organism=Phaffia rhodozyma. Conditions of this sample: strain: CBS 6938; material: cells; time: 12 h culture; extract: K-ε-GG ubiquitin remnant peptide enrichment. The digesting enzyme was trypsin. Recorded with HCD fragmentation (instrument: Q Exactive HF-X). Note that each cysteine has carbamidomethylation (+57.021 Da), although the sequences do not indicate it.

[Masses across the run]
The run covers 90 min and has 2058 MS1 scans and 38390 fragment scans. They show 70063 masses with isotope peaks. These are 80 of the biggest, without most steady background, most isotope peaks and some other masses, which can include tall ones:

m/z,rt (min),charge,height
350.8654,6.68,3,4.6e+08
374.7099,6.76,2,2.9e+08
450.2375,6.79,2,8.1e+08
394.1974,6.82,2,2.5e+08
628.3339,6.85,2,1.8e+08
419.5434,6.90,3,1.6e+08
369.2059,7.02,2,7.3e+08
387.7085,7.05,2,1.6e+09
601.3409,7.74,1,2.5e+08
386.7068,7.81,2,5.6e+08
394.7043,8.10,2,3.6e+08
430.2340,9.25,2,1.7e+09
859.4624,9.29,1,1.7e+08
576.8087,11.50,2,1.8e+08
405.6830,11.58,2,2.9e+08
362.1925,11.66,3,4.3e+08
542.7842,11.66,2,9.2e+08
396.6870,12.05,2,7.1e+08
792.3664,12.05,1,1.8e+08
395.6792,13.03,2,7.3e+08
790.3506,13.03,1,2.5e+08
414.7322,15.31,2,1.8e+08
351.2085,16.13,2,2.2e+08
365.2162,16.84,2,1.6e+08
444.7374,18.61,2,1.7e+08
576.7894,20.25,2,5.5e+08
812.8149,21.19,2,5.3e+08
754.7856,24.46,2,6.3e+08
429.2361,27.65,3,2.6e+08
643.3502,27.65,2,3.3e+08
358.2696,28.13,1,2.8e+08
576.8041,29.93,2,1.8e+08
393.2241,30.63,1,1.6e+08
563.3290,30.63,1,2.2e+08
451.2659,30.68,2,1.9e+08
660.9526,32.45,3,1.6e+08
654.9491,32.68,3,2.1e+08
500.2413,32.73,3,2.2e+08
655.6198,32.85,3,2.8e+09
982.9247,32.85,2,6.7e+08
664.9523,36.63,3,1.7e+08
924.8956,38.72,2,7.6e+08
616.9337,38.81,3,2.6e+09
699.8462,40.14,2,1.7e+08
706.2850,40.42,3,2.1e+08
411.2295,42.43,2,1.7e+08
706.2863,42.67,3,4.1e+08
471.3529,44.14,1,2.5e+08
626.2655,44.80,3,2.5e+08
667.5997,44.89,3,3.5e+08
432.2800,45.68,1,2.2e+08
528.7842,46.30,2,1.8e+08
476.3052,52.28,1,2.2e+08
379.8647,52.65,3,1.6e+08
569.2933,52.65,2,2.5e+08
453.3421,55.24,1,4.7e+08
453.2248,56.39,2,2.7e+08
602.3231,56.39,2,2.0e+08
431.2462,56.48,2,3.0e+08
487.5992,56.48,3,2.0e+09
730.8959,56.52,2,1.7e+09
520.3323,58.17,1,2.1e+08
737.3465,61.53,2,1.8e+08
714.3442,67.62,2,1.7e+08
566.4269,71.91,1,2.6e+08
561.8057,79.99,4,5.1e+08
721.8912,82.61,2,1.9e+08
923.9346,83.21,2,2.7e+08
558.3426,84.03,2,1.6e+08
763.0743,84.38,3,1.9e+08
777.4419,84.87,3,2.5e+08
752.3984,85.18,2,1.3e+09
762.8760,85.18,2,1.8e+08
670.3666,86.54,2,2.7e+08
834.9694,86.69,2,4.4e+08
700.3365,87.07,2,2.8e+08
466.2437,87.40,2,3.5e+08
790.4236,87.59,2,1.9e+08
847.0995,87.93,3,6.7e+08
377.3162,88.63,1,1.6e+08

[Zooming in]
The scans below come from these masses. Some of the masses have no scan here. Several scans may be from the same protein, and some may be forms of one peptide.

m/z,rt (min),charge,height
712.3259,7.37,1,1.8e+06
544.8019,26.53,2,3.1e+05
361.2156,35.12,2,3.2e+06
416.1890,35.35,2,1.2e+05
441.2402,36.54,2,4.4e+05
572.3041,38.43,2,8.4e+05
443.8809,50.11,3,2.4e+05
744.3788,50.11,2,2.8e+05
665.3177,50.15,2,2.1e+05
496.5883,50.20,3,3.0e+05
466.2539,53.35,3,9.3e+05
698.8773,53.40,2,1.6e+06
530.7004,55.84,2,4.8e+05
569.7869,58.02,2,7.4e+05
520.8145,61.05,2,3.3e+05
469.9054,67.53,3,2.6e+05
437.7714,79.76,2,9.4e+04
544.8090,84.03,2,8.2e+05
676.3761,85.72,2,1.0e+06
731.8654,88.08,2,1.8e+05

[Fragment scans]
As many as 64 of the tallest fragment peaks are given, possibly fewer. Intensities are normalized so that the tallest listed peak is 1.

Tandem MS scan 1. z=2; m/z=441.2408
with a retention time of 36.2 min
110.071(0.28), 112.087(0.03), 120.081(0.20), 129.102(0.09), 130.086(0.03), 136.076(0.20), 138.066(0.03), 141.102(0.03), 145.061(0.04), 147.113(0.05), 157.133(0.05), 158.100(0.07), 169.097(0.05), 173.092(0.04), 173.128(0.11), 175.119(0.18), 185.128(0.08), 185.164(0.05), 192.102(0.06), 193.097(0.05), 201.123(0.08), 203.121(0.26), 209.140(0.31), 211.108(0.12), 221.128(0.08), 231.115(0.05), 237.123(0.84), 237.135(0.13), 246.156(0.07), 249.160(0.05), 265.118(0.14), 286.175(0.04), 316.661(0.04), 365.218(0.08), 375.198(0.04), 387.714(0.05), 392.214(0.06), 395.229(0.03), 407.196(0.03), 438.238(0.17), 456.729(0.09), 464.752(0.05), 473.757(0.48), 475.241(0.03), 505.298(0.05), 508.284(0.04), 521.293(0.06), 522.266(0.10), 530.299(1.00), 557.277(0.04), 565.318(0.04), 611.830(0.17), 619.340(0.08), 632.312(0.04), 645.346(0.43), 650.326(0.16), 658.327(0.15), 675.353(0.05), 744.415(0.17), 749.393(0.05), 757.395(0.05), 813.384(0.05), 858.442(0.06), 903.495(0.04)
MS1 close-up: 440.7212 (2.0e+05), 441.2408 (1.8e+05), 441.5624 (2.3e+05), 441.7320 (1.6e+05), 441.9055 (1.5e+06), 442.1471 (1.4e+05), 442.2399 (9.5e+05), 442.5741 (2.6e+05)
Plausible peptides:
1. HVGLGWGR	0.55
Labelled peaks:
y6	645.346
a2	209.140
imm(H)	110.071
y1	175.119
y7	744.415
b2	237.135
y4	475.241
imm(R-NH3)	112.087

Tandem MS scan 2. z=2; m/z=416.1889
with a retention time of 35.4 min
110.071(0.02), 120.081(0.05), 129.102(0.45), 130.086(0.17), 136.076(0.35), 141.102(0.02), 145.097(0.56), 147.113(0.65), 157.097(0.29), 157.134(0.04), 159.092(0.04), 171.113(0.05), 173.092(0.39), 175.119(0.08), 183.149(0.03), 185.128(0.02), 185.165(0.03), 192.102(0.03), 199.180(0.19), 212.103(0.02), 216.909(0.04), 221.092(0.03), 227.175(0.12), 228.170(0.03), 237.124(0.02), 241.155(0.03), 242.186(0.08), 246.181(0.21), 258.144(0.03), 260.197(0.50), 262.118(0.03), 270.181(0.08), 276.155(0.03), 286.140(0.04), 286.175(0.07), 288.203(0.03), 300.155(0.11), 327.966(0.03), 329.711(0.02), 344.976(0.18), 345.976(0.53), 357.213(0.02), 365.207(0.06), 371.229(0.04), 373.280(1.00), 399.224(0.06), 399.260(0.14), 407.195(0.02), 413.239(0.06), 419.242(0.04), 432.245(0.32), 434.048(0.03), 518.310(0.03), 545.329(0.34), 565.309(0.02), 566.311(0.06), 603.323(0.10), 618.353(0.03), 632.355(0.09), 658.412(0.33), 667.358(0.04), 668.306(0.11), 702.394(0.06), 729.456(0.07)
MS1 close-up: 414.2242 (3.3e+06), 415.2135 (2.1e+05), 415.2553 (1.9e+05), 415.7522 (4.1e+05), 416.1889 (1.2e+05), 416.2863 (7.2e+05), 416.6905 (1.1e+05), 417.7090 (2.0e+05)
Plausible peptides:
1. YGGFMEK	0.75
Labelled peaks:
y1	147.113
y1-H2O	129.102
imm(Y)	136.076
y1-NH3	130.086
y6	668.306
imm(F)	120.081
b2	221.092
y2-H2O	258.144
y2	276.155
y3	407.195
Probably co-isolated: TAIIGEVK/2 at m/z 415.75, with b2 173.092, y2 246.181, b3 286.175, b4 399.260, y4 432.245, y5 545.329, y6 658.412

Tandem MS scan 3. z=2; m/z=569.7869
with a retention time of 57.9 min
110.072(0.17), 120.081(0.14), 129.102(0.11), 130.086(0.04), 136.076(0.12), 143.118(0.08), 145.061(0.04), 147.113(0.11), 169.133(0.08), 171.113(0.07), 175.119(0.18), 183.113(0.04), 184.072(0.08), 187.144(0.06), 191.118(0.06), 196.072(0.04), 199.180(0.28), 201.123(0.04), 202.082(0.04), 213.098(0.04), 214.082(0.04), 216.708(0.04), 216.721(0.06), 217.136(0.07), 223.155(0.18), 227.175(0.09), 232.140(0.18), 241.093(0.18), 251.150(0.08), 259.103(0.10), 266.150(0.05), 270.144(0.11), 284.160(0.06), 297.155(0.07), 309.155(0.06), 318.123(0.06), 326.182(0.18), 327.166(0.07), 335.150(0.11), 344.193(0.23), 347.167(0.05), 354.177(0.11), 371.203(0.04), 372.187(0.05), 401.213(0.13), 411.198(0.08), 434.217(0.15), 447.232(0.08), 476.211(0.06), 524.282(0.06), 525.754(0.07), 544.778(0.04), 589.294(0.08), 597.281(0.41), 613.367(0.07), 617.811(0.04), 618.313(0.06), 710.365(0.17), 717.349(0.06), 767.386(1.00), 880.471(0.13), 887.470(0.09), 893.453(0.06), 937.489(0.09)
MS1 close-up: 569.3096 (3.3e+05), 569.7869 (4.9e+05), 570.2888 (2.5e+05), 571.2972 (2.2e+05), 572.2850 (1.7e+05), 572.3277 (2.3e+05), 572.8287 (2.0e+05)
Plausible peptides:
1. GGSGLGLYVCR	0.99
Labelled peaks:
y6	767.386
y4	597.281
a5	344.193
y1	175.119
b4-H2O	241.093
y5	710.365
y3	434.217
y7	880.471
imm(Y)	136.076
y2	335.150
b5-H2O	354.177
b4	259.103
y8	937.489
b3-H2O	184.072
int GL-CO	143.118
b6-H2O	411.198
int GL	171.113
b7-H2O	524.282
y2-NH3	318.123
b5	372.187
int GS	145.061
b3	202.082

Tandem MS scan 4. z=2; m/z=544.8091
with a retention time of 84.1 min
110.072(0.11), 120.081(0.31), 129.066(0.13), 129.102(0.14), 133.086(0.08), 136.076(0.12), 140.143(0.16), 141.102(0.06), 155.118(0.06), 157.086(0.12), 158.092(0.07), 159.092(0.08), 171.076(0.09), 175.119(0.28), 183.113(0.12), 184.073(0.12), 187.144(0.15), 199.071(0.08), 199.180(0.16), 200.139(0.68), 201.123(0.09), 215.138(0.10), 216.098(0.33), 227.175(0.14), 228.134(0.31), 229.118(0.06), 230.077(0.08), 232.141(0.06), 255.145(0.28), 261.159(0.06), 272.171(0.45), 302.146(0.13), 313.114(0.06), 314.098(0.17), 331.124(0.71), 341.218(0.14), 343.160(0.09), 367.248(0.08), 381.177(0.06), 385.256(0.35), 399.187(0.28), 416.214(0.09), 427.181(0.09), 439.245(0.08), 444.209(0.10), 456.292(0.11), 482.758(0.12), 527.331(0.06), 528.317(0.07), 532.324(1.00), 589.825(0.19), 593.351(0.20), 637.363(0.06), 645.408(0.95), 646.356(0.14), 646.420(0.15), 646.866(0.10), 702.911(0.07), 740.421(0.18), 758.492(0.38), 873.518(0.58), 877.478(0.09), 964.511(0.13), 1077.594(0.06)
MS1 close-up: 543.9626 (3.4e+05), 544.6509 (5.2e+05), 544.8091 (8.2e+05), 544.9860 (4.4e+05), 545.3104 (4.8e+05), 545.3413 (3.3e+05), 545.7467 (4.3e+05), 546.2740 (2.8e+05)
Plausible peptides:
1. TNDLLFLPR	0.99
Labelled peaks:
y4	532.324
y5	645.408
b3	331.124
y7	873.518
y2	272.171
y6	758.492
y3	385.256
b2	216.098
imm(F)	120.081
y2-NH3	255.145
y1	175.119
b3-NH3	314.098
int LL-CO	199.180
int LL	227.175
b4	444.209
b4-NH3	427.181
int DL-CO	201.123
int NDL	343.160
a4	416.214
int ND	230.077
b2-NH3	199.071
y3-H2O	367.248
y1-NH3	158.092
int LF	261.159
b3-H2O	313.114
int DL	229.118

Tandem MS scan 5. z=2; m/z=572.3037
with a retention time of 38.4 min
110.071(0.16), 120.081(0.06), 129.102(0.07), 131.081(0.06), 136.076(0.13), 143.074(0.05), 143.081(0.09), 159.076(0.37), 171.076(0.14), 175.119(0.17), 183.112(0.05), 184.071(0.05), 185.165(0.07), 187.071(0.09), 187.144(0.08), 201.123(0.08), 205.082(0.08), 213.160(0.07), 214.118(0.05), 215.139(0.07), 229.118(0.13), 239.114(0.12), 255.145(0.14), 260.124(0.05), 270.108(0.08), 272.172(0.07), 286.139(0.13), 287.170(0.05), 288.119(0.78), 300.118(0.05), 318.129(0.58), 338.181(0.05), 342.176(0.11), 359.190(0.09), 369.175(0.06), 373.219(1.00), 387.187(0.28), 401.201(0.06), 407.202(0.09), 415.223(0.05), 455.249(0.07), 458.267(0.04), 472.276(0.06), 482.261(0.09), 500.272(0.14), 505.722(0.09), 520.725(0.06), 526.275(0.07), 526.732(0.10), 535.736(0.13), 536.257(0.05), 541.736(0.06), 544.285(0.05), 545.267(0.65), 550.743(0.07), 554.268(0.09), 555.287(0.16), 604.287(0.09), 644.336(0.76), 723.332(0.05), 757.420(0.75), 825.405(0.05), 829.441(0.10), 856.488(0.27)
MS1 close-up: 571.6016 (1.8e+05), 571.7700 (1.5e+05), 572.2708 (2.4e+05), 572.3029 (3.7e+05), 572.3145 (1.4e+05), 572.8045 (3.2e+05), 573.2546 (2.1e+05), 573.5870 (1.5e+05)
Plausible peptides:
1. TGEVLVGDPTR	0.99
Labelled peaks:
y3	373.219
b3	288.119
y6	644.336
y7	757.420
y5	545.267
b2	159.076
b4	387.187
y8	856.488
y1	175.119
b5	500.272
int GEV	286.139
int EV	229.118
a4	359.190
int GE	187.071
b5-H2O	482.261
b3-H2O	270.108
int EV-CO	201.123
int VL-CO	185.165
int VL	213.160
a5	472.276
b4-H2O	369.175
a2	131.081
a3	260.124

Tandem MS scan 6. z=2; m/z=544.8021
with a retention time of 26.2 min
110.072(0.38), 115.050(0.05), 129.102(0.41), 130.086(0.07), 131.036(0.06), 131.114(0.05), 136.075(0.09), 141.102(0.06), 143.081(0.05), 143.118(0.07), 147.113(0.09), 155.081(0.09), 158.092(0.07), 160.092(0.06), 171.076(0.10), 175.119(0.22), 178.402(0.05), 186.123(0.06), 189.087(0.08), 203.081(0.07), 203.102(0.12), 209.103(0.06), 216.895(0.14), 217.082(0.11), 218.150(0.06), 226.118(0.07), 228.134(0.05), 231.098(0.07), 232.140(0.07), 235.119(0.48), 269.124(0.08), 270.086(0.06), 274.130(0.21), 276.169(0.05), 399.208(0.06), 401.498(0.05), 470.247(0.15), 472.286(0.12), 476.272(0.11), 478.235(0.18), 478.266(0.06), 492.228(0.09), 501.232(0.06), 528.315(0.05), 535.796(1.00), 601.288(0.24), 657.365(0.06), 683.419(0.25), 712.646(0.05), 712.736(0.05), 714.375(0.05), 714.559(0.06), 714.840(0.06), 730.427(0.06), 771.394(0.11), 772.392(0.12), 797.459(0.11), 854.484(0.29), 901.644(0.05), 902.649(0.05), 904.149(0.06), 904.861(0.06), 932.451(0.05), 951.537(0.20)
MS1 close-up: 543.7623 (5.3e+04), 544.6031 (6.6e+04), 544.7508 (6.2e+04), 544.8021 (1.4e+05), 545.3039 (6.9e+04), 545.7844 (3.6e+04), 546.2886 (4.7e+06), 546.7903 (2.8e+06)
Plausible peptides:
1. HPGNPILQGR	0.99
Labelled peaks:
p-H2O 2+	535.796
b2	235.119
imm(H)	110.072
y8	854.484
y6	683.419
y1	175.119
b3-H2O	274.130
y9	951.537
y7	797.459
y9 2+	476.272
int PG	155.081
int PGN	269.124
y2	232.140
y1-NH3	158.092

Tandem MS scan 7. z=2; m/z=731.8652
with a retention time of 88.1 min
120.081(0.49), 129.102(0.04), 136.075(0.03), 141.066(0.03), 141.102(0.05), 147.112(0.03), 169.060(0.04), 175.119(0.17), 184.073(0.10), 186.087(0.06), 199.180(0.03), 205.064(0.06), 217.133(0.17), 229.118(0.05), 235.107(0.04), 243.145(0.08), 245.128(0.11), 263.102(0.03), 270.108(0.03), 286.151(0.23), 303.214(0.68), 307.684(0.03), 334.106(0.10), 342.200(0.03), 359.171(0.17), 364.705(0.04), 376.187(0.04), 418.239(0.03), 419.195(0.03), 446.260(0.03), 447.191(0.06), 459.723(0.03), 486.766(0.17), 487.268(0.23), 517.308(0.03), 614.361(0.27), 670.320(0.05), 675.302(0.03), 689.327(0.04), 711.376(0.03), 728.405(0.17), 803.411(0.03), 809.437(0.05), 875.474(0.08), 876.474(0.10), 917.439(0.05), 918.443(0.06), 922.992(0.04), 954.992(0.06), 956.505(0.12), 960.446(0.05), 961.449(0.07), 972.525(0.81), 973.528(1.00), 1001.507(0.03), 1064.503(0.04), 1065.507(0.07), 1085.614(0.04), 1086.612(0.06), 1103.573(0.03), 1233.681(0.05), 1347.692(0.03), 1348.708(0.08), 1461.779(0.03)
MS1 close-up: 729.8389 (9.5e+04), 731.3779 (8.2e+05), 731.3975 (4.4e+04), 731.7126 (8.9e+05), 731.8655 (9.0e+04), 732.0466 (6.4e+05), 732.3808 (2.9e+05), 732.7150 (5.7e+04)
Plausible peptides:
1. ANSSFFSYLGELK	0.90
Labelled peaks:
imm(F)	120.081
y8	956.505
b2	186.087
y7	809.437
y1-H2O	129.102
b2-NH3	169.060
imm(Y)	136.075
y9	1103.573
y1	147.112
y4	446.260

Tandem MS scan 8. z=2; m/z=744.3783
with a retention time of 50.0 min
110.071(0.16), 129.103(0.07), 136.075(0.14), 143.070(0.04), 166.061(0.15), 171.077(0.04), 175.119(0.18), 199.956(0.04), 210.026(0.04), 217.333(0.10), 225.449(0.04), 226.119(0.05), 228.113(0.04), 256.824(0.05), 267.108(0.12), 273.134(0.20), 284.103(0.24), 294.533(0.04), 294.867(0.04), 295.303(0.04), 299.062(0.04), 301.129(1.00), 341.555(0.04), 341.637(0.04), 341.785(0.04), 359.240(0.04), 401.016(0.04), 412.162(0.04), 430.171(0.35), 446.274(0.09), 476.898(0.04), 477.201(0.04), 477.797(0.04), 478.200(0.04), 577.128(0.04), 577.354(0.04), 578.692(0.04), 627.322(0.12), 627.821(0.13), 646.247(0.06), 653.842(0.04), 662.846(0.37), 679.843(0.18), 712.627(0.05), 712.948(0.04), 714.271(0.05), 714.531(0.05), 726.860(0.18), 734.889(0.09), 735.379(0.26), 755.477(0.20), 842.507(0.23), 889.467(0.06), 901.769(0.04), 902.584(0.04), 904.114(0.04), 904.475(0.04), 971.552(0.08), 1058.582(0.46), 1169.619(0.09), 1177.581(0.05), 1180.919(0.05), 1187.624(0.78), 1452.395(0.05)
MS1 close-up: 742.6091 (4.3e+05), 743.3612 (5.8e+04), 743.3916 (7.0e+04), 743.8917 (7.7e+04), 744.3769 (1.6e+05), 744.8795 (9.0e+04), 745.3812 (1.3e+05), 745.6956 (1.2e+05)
Plausible peptides:
1. YHESESPVISAIR	0.99
Labelled peaks:
b2	301.129
y11	1187.624
y10	1058.582
y12 2+	662.846
b3	430.171
p-H2O 2+	735.379
y8	842.507
a2	273.134
y7	755.477
y1	175.119
imm(H)	110.071
imm(Y)	136.075
int HE	267.108
y11-H2O	1169.619
y4	446.274
y9	971.552
b5	646.247
y3	359.240
b3-H2O	412.162
y12-H2O 2+	653.842

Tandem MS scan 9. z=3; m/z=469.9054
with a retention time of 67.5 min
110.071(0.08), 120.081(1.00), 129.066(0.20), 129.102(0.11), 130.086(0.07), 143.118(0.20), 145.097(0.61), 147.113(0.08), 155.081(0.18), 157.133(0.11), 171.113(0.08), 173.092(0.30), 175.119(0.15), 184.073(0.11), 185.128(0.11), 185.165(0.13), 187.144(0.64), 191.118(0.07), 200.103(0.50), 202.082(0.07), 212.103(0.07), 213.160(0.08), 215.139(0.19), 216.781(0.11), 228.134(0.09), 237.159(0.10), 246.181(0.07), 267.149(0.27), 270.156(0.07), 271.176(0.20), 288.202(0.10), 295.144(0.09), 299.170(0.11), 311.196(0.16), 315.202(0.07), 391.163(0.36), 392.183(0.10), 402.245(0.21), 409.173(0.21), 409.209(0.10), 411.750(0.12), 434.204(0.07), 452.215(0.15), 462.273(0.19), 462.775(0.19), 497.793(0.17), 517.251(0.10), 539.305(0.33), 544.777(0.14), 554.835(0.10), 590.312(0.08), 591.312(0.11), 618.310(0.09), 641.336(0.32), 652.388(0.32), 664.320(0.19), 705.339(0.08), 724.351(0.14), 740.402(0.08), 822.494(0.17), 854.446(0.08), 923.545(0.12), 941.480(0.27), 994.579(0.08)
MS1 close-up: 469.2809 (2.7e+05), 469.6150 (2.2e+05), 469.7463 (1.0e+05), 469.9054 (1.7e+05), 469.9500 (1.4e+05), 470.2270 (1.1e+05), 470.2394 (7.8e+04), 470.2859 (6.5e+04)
Plausible peptides:
1. TAFFSNVSHELR	0.99
Labelled peaks:
imm(F)	120.081
a2	145.097
y5	641.336
b2	173.092
y8	941.480
y2-NH3	271.176
b2-H2O	155.081
y1	175.119
y9 2+	544.777
y2	288.202
y10 2+	618.310
y6	740.402
y7	854.446
imm(H)	110.071

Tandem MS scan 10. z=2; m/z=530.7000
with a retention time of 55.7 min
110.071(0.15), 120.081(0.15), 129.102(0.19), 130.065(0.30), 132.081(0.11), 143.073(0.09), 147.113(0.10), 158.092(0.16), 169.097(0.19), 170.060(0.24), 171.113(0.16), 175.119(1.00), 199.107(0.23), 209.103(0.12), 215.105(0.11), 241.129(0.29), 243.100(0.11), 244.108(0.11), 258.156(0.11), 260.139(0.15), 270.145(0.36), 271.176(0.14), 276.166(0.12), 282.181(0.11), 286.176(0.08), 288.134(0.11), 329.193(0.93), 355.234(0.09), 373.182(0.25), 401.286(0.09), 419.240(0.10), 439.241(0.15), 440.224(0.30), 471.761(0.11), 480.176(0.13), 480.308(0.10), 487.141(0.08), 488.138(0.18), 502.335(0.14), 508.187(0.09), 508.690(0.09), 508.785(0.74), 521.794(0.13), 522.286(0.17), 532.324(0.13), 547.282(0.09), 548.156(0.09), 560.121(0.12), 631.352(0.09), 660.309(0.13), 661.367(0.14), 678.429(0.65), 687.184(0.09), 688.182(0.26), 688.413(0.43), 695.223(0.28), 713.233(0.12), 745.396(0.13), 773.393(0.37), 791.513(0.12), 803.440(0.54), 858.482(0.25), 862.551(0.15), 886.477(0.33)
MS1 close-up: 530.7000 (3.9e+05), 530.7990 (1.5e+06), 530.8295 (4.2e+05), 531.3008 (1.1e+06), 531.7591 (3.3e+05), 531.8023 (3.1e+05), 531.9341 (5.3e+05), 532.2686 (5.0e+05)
Plausible peptides: unidentified
Several fragments fit a peptide of similar m/z: TRDWTLLR/2 at m/z 530.80, with y1 175.119, b2 258.156, b3 373.182, y3 401.286, y4 502.335, b5 660.309, y5 688.413, b6 773.393, y6 803.440, b7 886.477

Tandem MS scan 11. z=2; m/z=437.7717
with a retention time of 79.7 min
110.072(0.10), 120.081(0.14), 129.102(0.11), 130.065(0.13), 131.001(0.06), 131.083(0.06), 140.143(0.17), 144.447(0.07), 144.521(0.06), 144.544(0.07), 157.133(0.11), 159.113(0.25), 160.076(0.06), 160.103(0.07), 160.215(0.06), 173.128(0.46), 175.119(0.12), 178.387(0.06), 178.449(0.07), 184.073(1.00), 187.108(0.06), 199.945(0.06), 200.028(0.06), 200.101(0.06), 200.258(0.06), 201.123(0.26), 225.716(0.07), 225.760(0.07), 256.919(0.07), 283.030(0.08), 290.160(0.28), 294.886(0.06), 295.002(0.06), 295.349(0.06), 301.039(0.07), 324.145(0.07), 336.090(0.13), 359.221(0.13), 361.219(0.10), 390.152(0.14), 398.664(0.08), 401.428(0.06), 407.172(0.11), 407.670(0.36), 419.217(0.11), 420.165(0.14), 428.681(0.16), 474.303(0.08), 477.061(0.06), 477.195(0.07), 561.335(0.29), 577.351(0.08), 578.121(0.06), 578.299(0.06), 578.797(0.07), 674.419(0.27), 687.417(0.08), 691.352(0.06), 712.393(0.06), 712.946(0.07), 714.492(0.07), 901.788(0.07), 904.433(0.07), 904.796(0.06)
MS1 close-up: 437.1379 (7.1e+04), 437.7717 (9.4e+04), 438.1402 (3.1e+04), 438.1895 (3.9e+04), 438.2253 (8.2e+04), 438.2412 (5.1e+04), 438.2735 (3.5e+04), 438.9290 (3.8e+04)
Plausible peptides:
1. SLLSLVSR	0.99
Labelled peaks:
a2	173.128
y5	561.335
y6	674.419
b2	201.123
y1	175.119
y3	361.219
y4	474.303

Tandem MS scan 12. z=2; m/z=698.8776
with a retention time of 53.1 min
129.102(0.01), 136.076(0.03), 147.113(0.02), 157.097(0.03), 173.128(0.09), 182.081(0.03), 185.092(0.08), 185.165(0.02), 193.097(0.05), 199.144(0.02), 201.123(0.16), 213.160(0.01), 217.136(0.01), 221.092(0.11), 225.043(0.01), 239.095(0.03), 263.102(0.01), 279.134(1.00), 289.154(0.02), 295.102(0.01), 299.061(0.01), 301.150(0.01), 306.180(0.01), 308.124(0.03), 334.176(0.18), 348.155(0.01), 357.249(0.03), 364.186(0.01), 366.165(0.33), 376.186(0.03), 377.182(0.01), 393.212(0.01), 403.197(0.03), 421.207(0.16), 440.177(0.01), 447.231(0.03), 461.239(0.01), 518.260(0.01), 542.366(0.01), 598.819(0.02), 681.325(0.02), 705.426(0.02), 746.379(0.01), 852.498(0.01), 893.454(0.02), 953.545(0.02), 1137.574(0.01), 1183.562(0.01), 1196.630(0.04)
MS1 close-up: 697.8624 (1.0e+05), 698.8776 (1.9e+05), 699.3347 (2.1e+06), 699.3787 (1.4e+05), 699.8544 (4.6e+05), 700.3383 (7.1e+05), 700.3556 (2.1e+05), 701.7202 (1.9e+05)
Plausible peptides:
1. SLGGETFYGKPLK	0.99
Labelled peaks:
b2	201.123
a2	173.128
y11	1196.630
imm(Y)	136.076
y3	357.249
y11 2+	598.819
y8	953.545
y1	147.113
y6	705.426
y7	852.498
y1-H2O	129.102
y5	542.366

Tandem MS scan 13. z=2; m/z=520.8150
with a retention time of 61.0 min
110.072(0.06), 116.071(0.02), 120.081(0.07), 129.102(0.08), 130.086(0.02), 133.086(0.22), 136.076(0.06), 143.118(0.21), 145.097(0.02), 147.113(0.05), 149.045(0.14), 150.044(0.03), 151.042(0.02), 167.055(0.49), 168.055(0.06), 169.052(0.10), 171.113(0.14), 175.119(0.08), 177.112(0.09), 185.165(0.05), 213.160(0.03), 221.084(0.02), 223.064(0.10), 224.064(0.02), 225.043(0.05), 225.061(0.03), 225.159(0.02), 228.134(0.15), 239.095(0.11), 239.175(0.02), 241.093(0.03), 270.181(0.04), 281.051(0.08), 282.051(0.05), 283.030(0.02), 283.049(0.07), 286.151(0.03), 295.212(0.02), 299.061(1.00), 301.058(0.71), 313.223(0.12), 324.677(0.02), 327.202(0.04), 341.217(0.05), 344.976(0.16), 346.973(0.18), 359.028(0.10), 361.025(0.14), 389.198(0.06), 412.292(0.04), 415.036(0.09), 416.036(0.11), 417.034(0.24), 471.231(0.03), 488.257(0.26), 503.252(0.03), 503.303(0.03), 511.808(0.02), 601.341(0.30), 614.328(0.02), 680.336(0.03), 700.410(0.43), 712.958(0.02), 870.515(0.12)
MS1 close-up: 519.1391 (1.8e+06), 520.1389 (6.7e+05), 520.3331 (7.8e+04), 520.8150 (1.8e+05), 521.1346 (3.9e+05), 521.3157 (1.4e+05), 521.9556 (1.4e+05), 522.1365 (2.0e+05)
Plausible peptides:
1. GLGIVLGQQR	0.99
Labelled peaks:
y6	700.410
y5	601.341
y4	488.257
a2	143.118
b3	228.134
b2	171.113
y8	870.515
a4	313.223
y1	175.119
b4	341.217
int GIV	270.181
y2-NH3	286.151
y4-NH3	471.231
p-H2O 2+	511.808

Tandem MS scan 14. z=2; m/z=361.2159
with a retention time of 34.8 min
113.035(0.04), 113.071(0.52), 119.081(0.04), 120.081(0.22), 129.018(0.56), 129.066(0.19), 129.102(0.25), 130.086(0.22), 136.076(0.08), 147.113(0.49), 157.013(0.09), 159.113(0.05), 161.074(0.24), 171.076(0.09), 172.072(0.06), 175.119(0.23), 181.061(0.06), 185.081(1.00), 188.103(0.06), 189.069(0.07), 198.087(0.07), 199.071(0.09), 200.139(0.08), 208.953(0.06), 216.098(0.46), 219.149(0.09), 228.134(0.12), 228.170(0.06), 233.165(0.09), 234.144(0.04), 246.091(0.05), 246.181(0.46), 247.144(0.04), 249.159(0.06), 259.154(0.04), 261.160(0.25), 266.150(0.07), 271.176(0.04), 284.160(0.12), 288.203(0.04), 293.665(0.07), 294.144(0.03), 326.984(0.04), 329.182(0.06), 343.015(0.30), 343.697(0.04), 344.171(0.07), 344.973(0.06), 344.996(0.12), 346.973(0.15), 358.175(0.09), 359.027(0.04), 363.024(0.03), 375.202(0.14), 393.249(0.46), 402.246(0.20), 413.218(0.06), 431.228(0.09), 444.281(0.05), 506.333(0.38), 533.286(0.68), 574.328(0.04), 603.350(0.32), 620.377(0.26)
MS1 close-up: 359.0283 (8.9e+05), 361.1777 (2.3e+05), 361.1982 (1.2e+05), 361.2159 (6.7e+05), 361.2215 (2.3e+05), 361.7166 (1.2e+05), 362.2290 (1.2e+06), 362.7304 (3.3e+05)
Plausible peptides: unidentified

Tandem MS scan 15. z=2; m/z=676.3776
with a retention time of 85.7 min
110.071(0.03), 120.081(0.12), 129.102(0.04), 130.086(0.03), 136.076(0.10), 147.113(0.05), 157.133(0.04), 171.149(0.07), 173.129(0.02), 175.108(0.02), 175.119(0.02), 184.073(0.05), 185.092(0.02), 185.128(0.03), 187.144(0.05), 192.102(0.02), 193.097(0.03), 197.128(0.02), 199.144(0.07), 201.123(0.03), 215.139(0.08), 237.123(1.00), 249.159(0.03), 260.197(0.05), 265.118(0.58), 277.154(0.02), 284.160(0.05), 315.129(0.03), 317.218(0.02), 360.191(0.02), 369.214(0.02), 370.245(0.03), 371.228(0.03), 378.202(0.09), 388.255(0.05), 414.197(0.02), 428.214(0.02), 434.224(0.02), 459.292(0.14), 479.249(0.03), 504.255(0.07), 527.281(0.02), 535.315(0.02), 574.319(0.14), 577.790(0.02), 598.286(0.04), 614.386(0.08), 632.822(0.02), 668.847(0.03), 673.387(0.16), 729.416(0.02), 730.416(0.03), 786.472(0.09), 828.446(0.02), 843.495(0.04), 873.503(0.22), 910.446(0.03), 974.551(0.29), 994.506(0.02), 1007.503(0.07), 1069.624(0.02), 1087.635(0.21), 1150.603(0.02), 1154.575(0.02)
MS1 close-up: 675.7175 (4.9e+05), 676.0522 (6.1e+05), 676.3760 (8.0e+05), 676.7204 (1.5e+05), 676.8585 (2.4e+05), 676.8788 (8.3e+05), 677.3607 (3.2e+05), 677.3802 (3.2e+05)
Plausible peptides:
1. TYLTSLVDAQLK	0.99
Labelled peaks:
a2	237.123
b2	265.118
y9	974.551
y8	873.503
y10	1087.635
y6	673.387
y4	459.292
y5	574.319
imm(Y)	136.076
y7	786.472
b3	378.202
int LT	215.139
y1	147.113
y2	260.197
y3	388.255
int LT-CO	187.144
y1-H2O	129.102
y1-NH3	130.086
int YL-CO	249.159
int DAQ	315.129
y3-NH3	371.228
int SL	201.123
y3-H2O	370.245
b4	479.249
y10-H2O 2+	535.315
int DAQL	428.214
int SL-CO	173.129
y10-H2O	1069.624
int VDAQ	414.197
int YL	277.154
int LT-H2O	197.128
b3-H2O	360.191

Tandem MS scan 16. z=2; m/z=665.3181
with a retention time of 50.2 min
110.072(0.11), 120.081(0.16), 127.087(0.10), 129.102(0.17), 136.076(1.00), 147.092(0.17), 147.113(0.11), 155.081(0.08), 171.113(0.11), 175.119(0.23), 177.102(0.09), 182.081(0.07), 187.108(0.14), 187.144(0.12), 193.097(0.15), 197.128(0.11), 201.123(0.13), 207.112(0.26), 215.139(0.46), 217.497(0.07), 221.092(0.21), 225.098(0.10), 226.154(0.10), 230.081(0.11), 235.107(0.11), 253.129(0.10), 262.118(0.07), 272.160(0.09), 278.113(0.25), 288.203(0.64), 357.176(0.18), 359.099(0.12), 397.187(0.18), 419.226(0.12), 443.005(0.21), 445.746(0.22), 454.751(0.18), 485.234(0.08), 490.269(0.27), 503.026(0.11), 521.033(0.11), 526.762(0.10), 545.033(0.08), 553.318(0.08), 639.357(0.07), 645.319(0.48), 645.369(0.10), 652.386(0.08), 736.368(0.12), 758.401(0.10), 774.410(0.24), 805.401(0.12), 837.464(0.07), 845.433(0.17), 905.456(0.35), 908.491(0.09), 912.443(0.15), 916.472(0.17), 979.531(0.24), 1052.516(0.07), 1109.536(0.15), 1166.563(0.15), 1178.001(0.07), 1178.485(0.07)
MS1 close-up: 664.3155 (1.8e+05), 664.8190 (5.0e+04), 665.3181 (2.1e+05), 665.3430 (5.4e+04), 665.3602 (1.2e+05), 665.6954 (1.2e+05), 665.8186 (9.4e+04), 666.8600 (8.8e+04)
Plausible peptides:
1. YGGFMEK[GG]DIR	0.99
Labelled peaks:
imm(Y)	136.076
y2	288.203
y6	905.456
b3	278.113
y5	774.410
y1	175.119
b2	221.092
imm(F)	120.081
a2	193.097
y9	1166.563
y8	1109.536
y4	645.369
y7 2+	526.762
y7	1052.516
int GGF	262.118

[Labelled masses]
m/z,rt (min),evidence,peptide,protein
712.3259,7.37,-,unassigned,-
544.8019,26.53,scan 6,HPGNPILQGR,Predicted kinase (A0A0F7SJ25)
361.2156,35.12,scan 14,unassigned,-
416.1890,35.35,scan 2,YGGFMEK (uncertain),"Mitochondrial import inner membrane translocase subunit TIM44 (A0A0F7SI19), if the peptide is right"
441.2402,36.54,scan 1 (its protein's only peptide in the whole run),HVGLGWGR (uncertain),"Uncharacterized protein (A0A0F7SXY7), if the peptide is right (rests on one peptide)"
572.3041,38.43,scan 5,TGEVLVGDPTR,Mitochondrial import inner membrane translocase subunit TIM44 (A0A0F7SI19)
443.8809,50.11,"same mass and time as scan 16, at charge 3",YGGFMEK[GG]DIR,Mitochondrial import inner membrane translocase subunit TIM44 (A0A0F7SI19)
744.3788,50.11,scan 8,YHESESPVISAIR,Mitochondrial import inner membrane translocase subunit TIM44 (A0A0F7SI19)
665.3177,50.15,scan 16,YGGFMEK[GG]DIR,Mitochondrial import inner membrane translocase subunit TIM44 (A0A0F7SI19)
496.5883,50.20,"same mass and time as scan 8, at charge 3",YHESESPVISAIR,Mitochondrial import inner membrane translocase subunit TIM44 (A0A0F7SI19)
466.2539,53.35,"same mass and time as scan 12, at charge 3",SLGGETFYGKPLK,Spliceosomal protein snRNP-U1A/U2B (A0A0F7SHU6)
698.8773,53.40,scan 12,SLGGETFYGKPLK,Spliceosomal protein snRNP-U1A/U2B (A0A0F7SHU6)
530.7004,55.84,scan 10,unassigned,-
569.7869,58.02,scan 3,GGSGLGLYVCR,Uncharacterized sensor-like histidine kinase ycf26 (A0A0F7STQ7)
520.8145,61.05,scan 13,GLGIVLGQQR,Predicted kinase (A0A0F7SJ25)
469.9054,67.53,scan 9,TAFFSNVSHELR,Uncharacterized sensor-like histidine kinase ycf26 (A0A0F7STQ7)
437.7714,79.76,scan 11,SLLSLVSR,Uncharacterized sensor-like histidine kinase ycf26 (A0A0F7STQ7)
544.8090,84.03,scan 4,TNDLLFLPR,Uncharacterized sensor-like histidine kinase ycf26 (A0A0F7STQ7)
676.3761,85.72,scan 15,TYLTSLVDAQLK,Predicted kinase (A0A0F7SJ25)
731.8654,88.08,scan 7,ANSSFFSYLGELK,Mitochondrial import inner membrane translocase subunit TIM44 (A0A0F7SI19)

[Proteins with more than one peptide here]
- Scans 3, 4, 9 and 11: 4 peptides of Uncharacterized sensor-like histidine kinase ycf26 (A0A0F7STQ7, Phaffia rhodozyma). These scans cover residues 301-309, 635-646, 671-678 and 1358-1368 of its 1567 residues.
- Scans 5, 7, 8 and 16: 4 peptides of Mitochondrial import inner membrane translocase subunit TIM44 (A0A0F7SI19, Phaffia rhodozyma). These scans cover residues 200-209, 258-270, 273-285 and 411-421 of its 458 residues. Scan 2 may belong here too.
- Scans 6, 13 and 15: 3 peptides of Predicted kinase (A0A0F7SJ25, Phaffia rhodozyma). These scans cover residues 51-62, 92-101 and 292-301 of its 309 residues.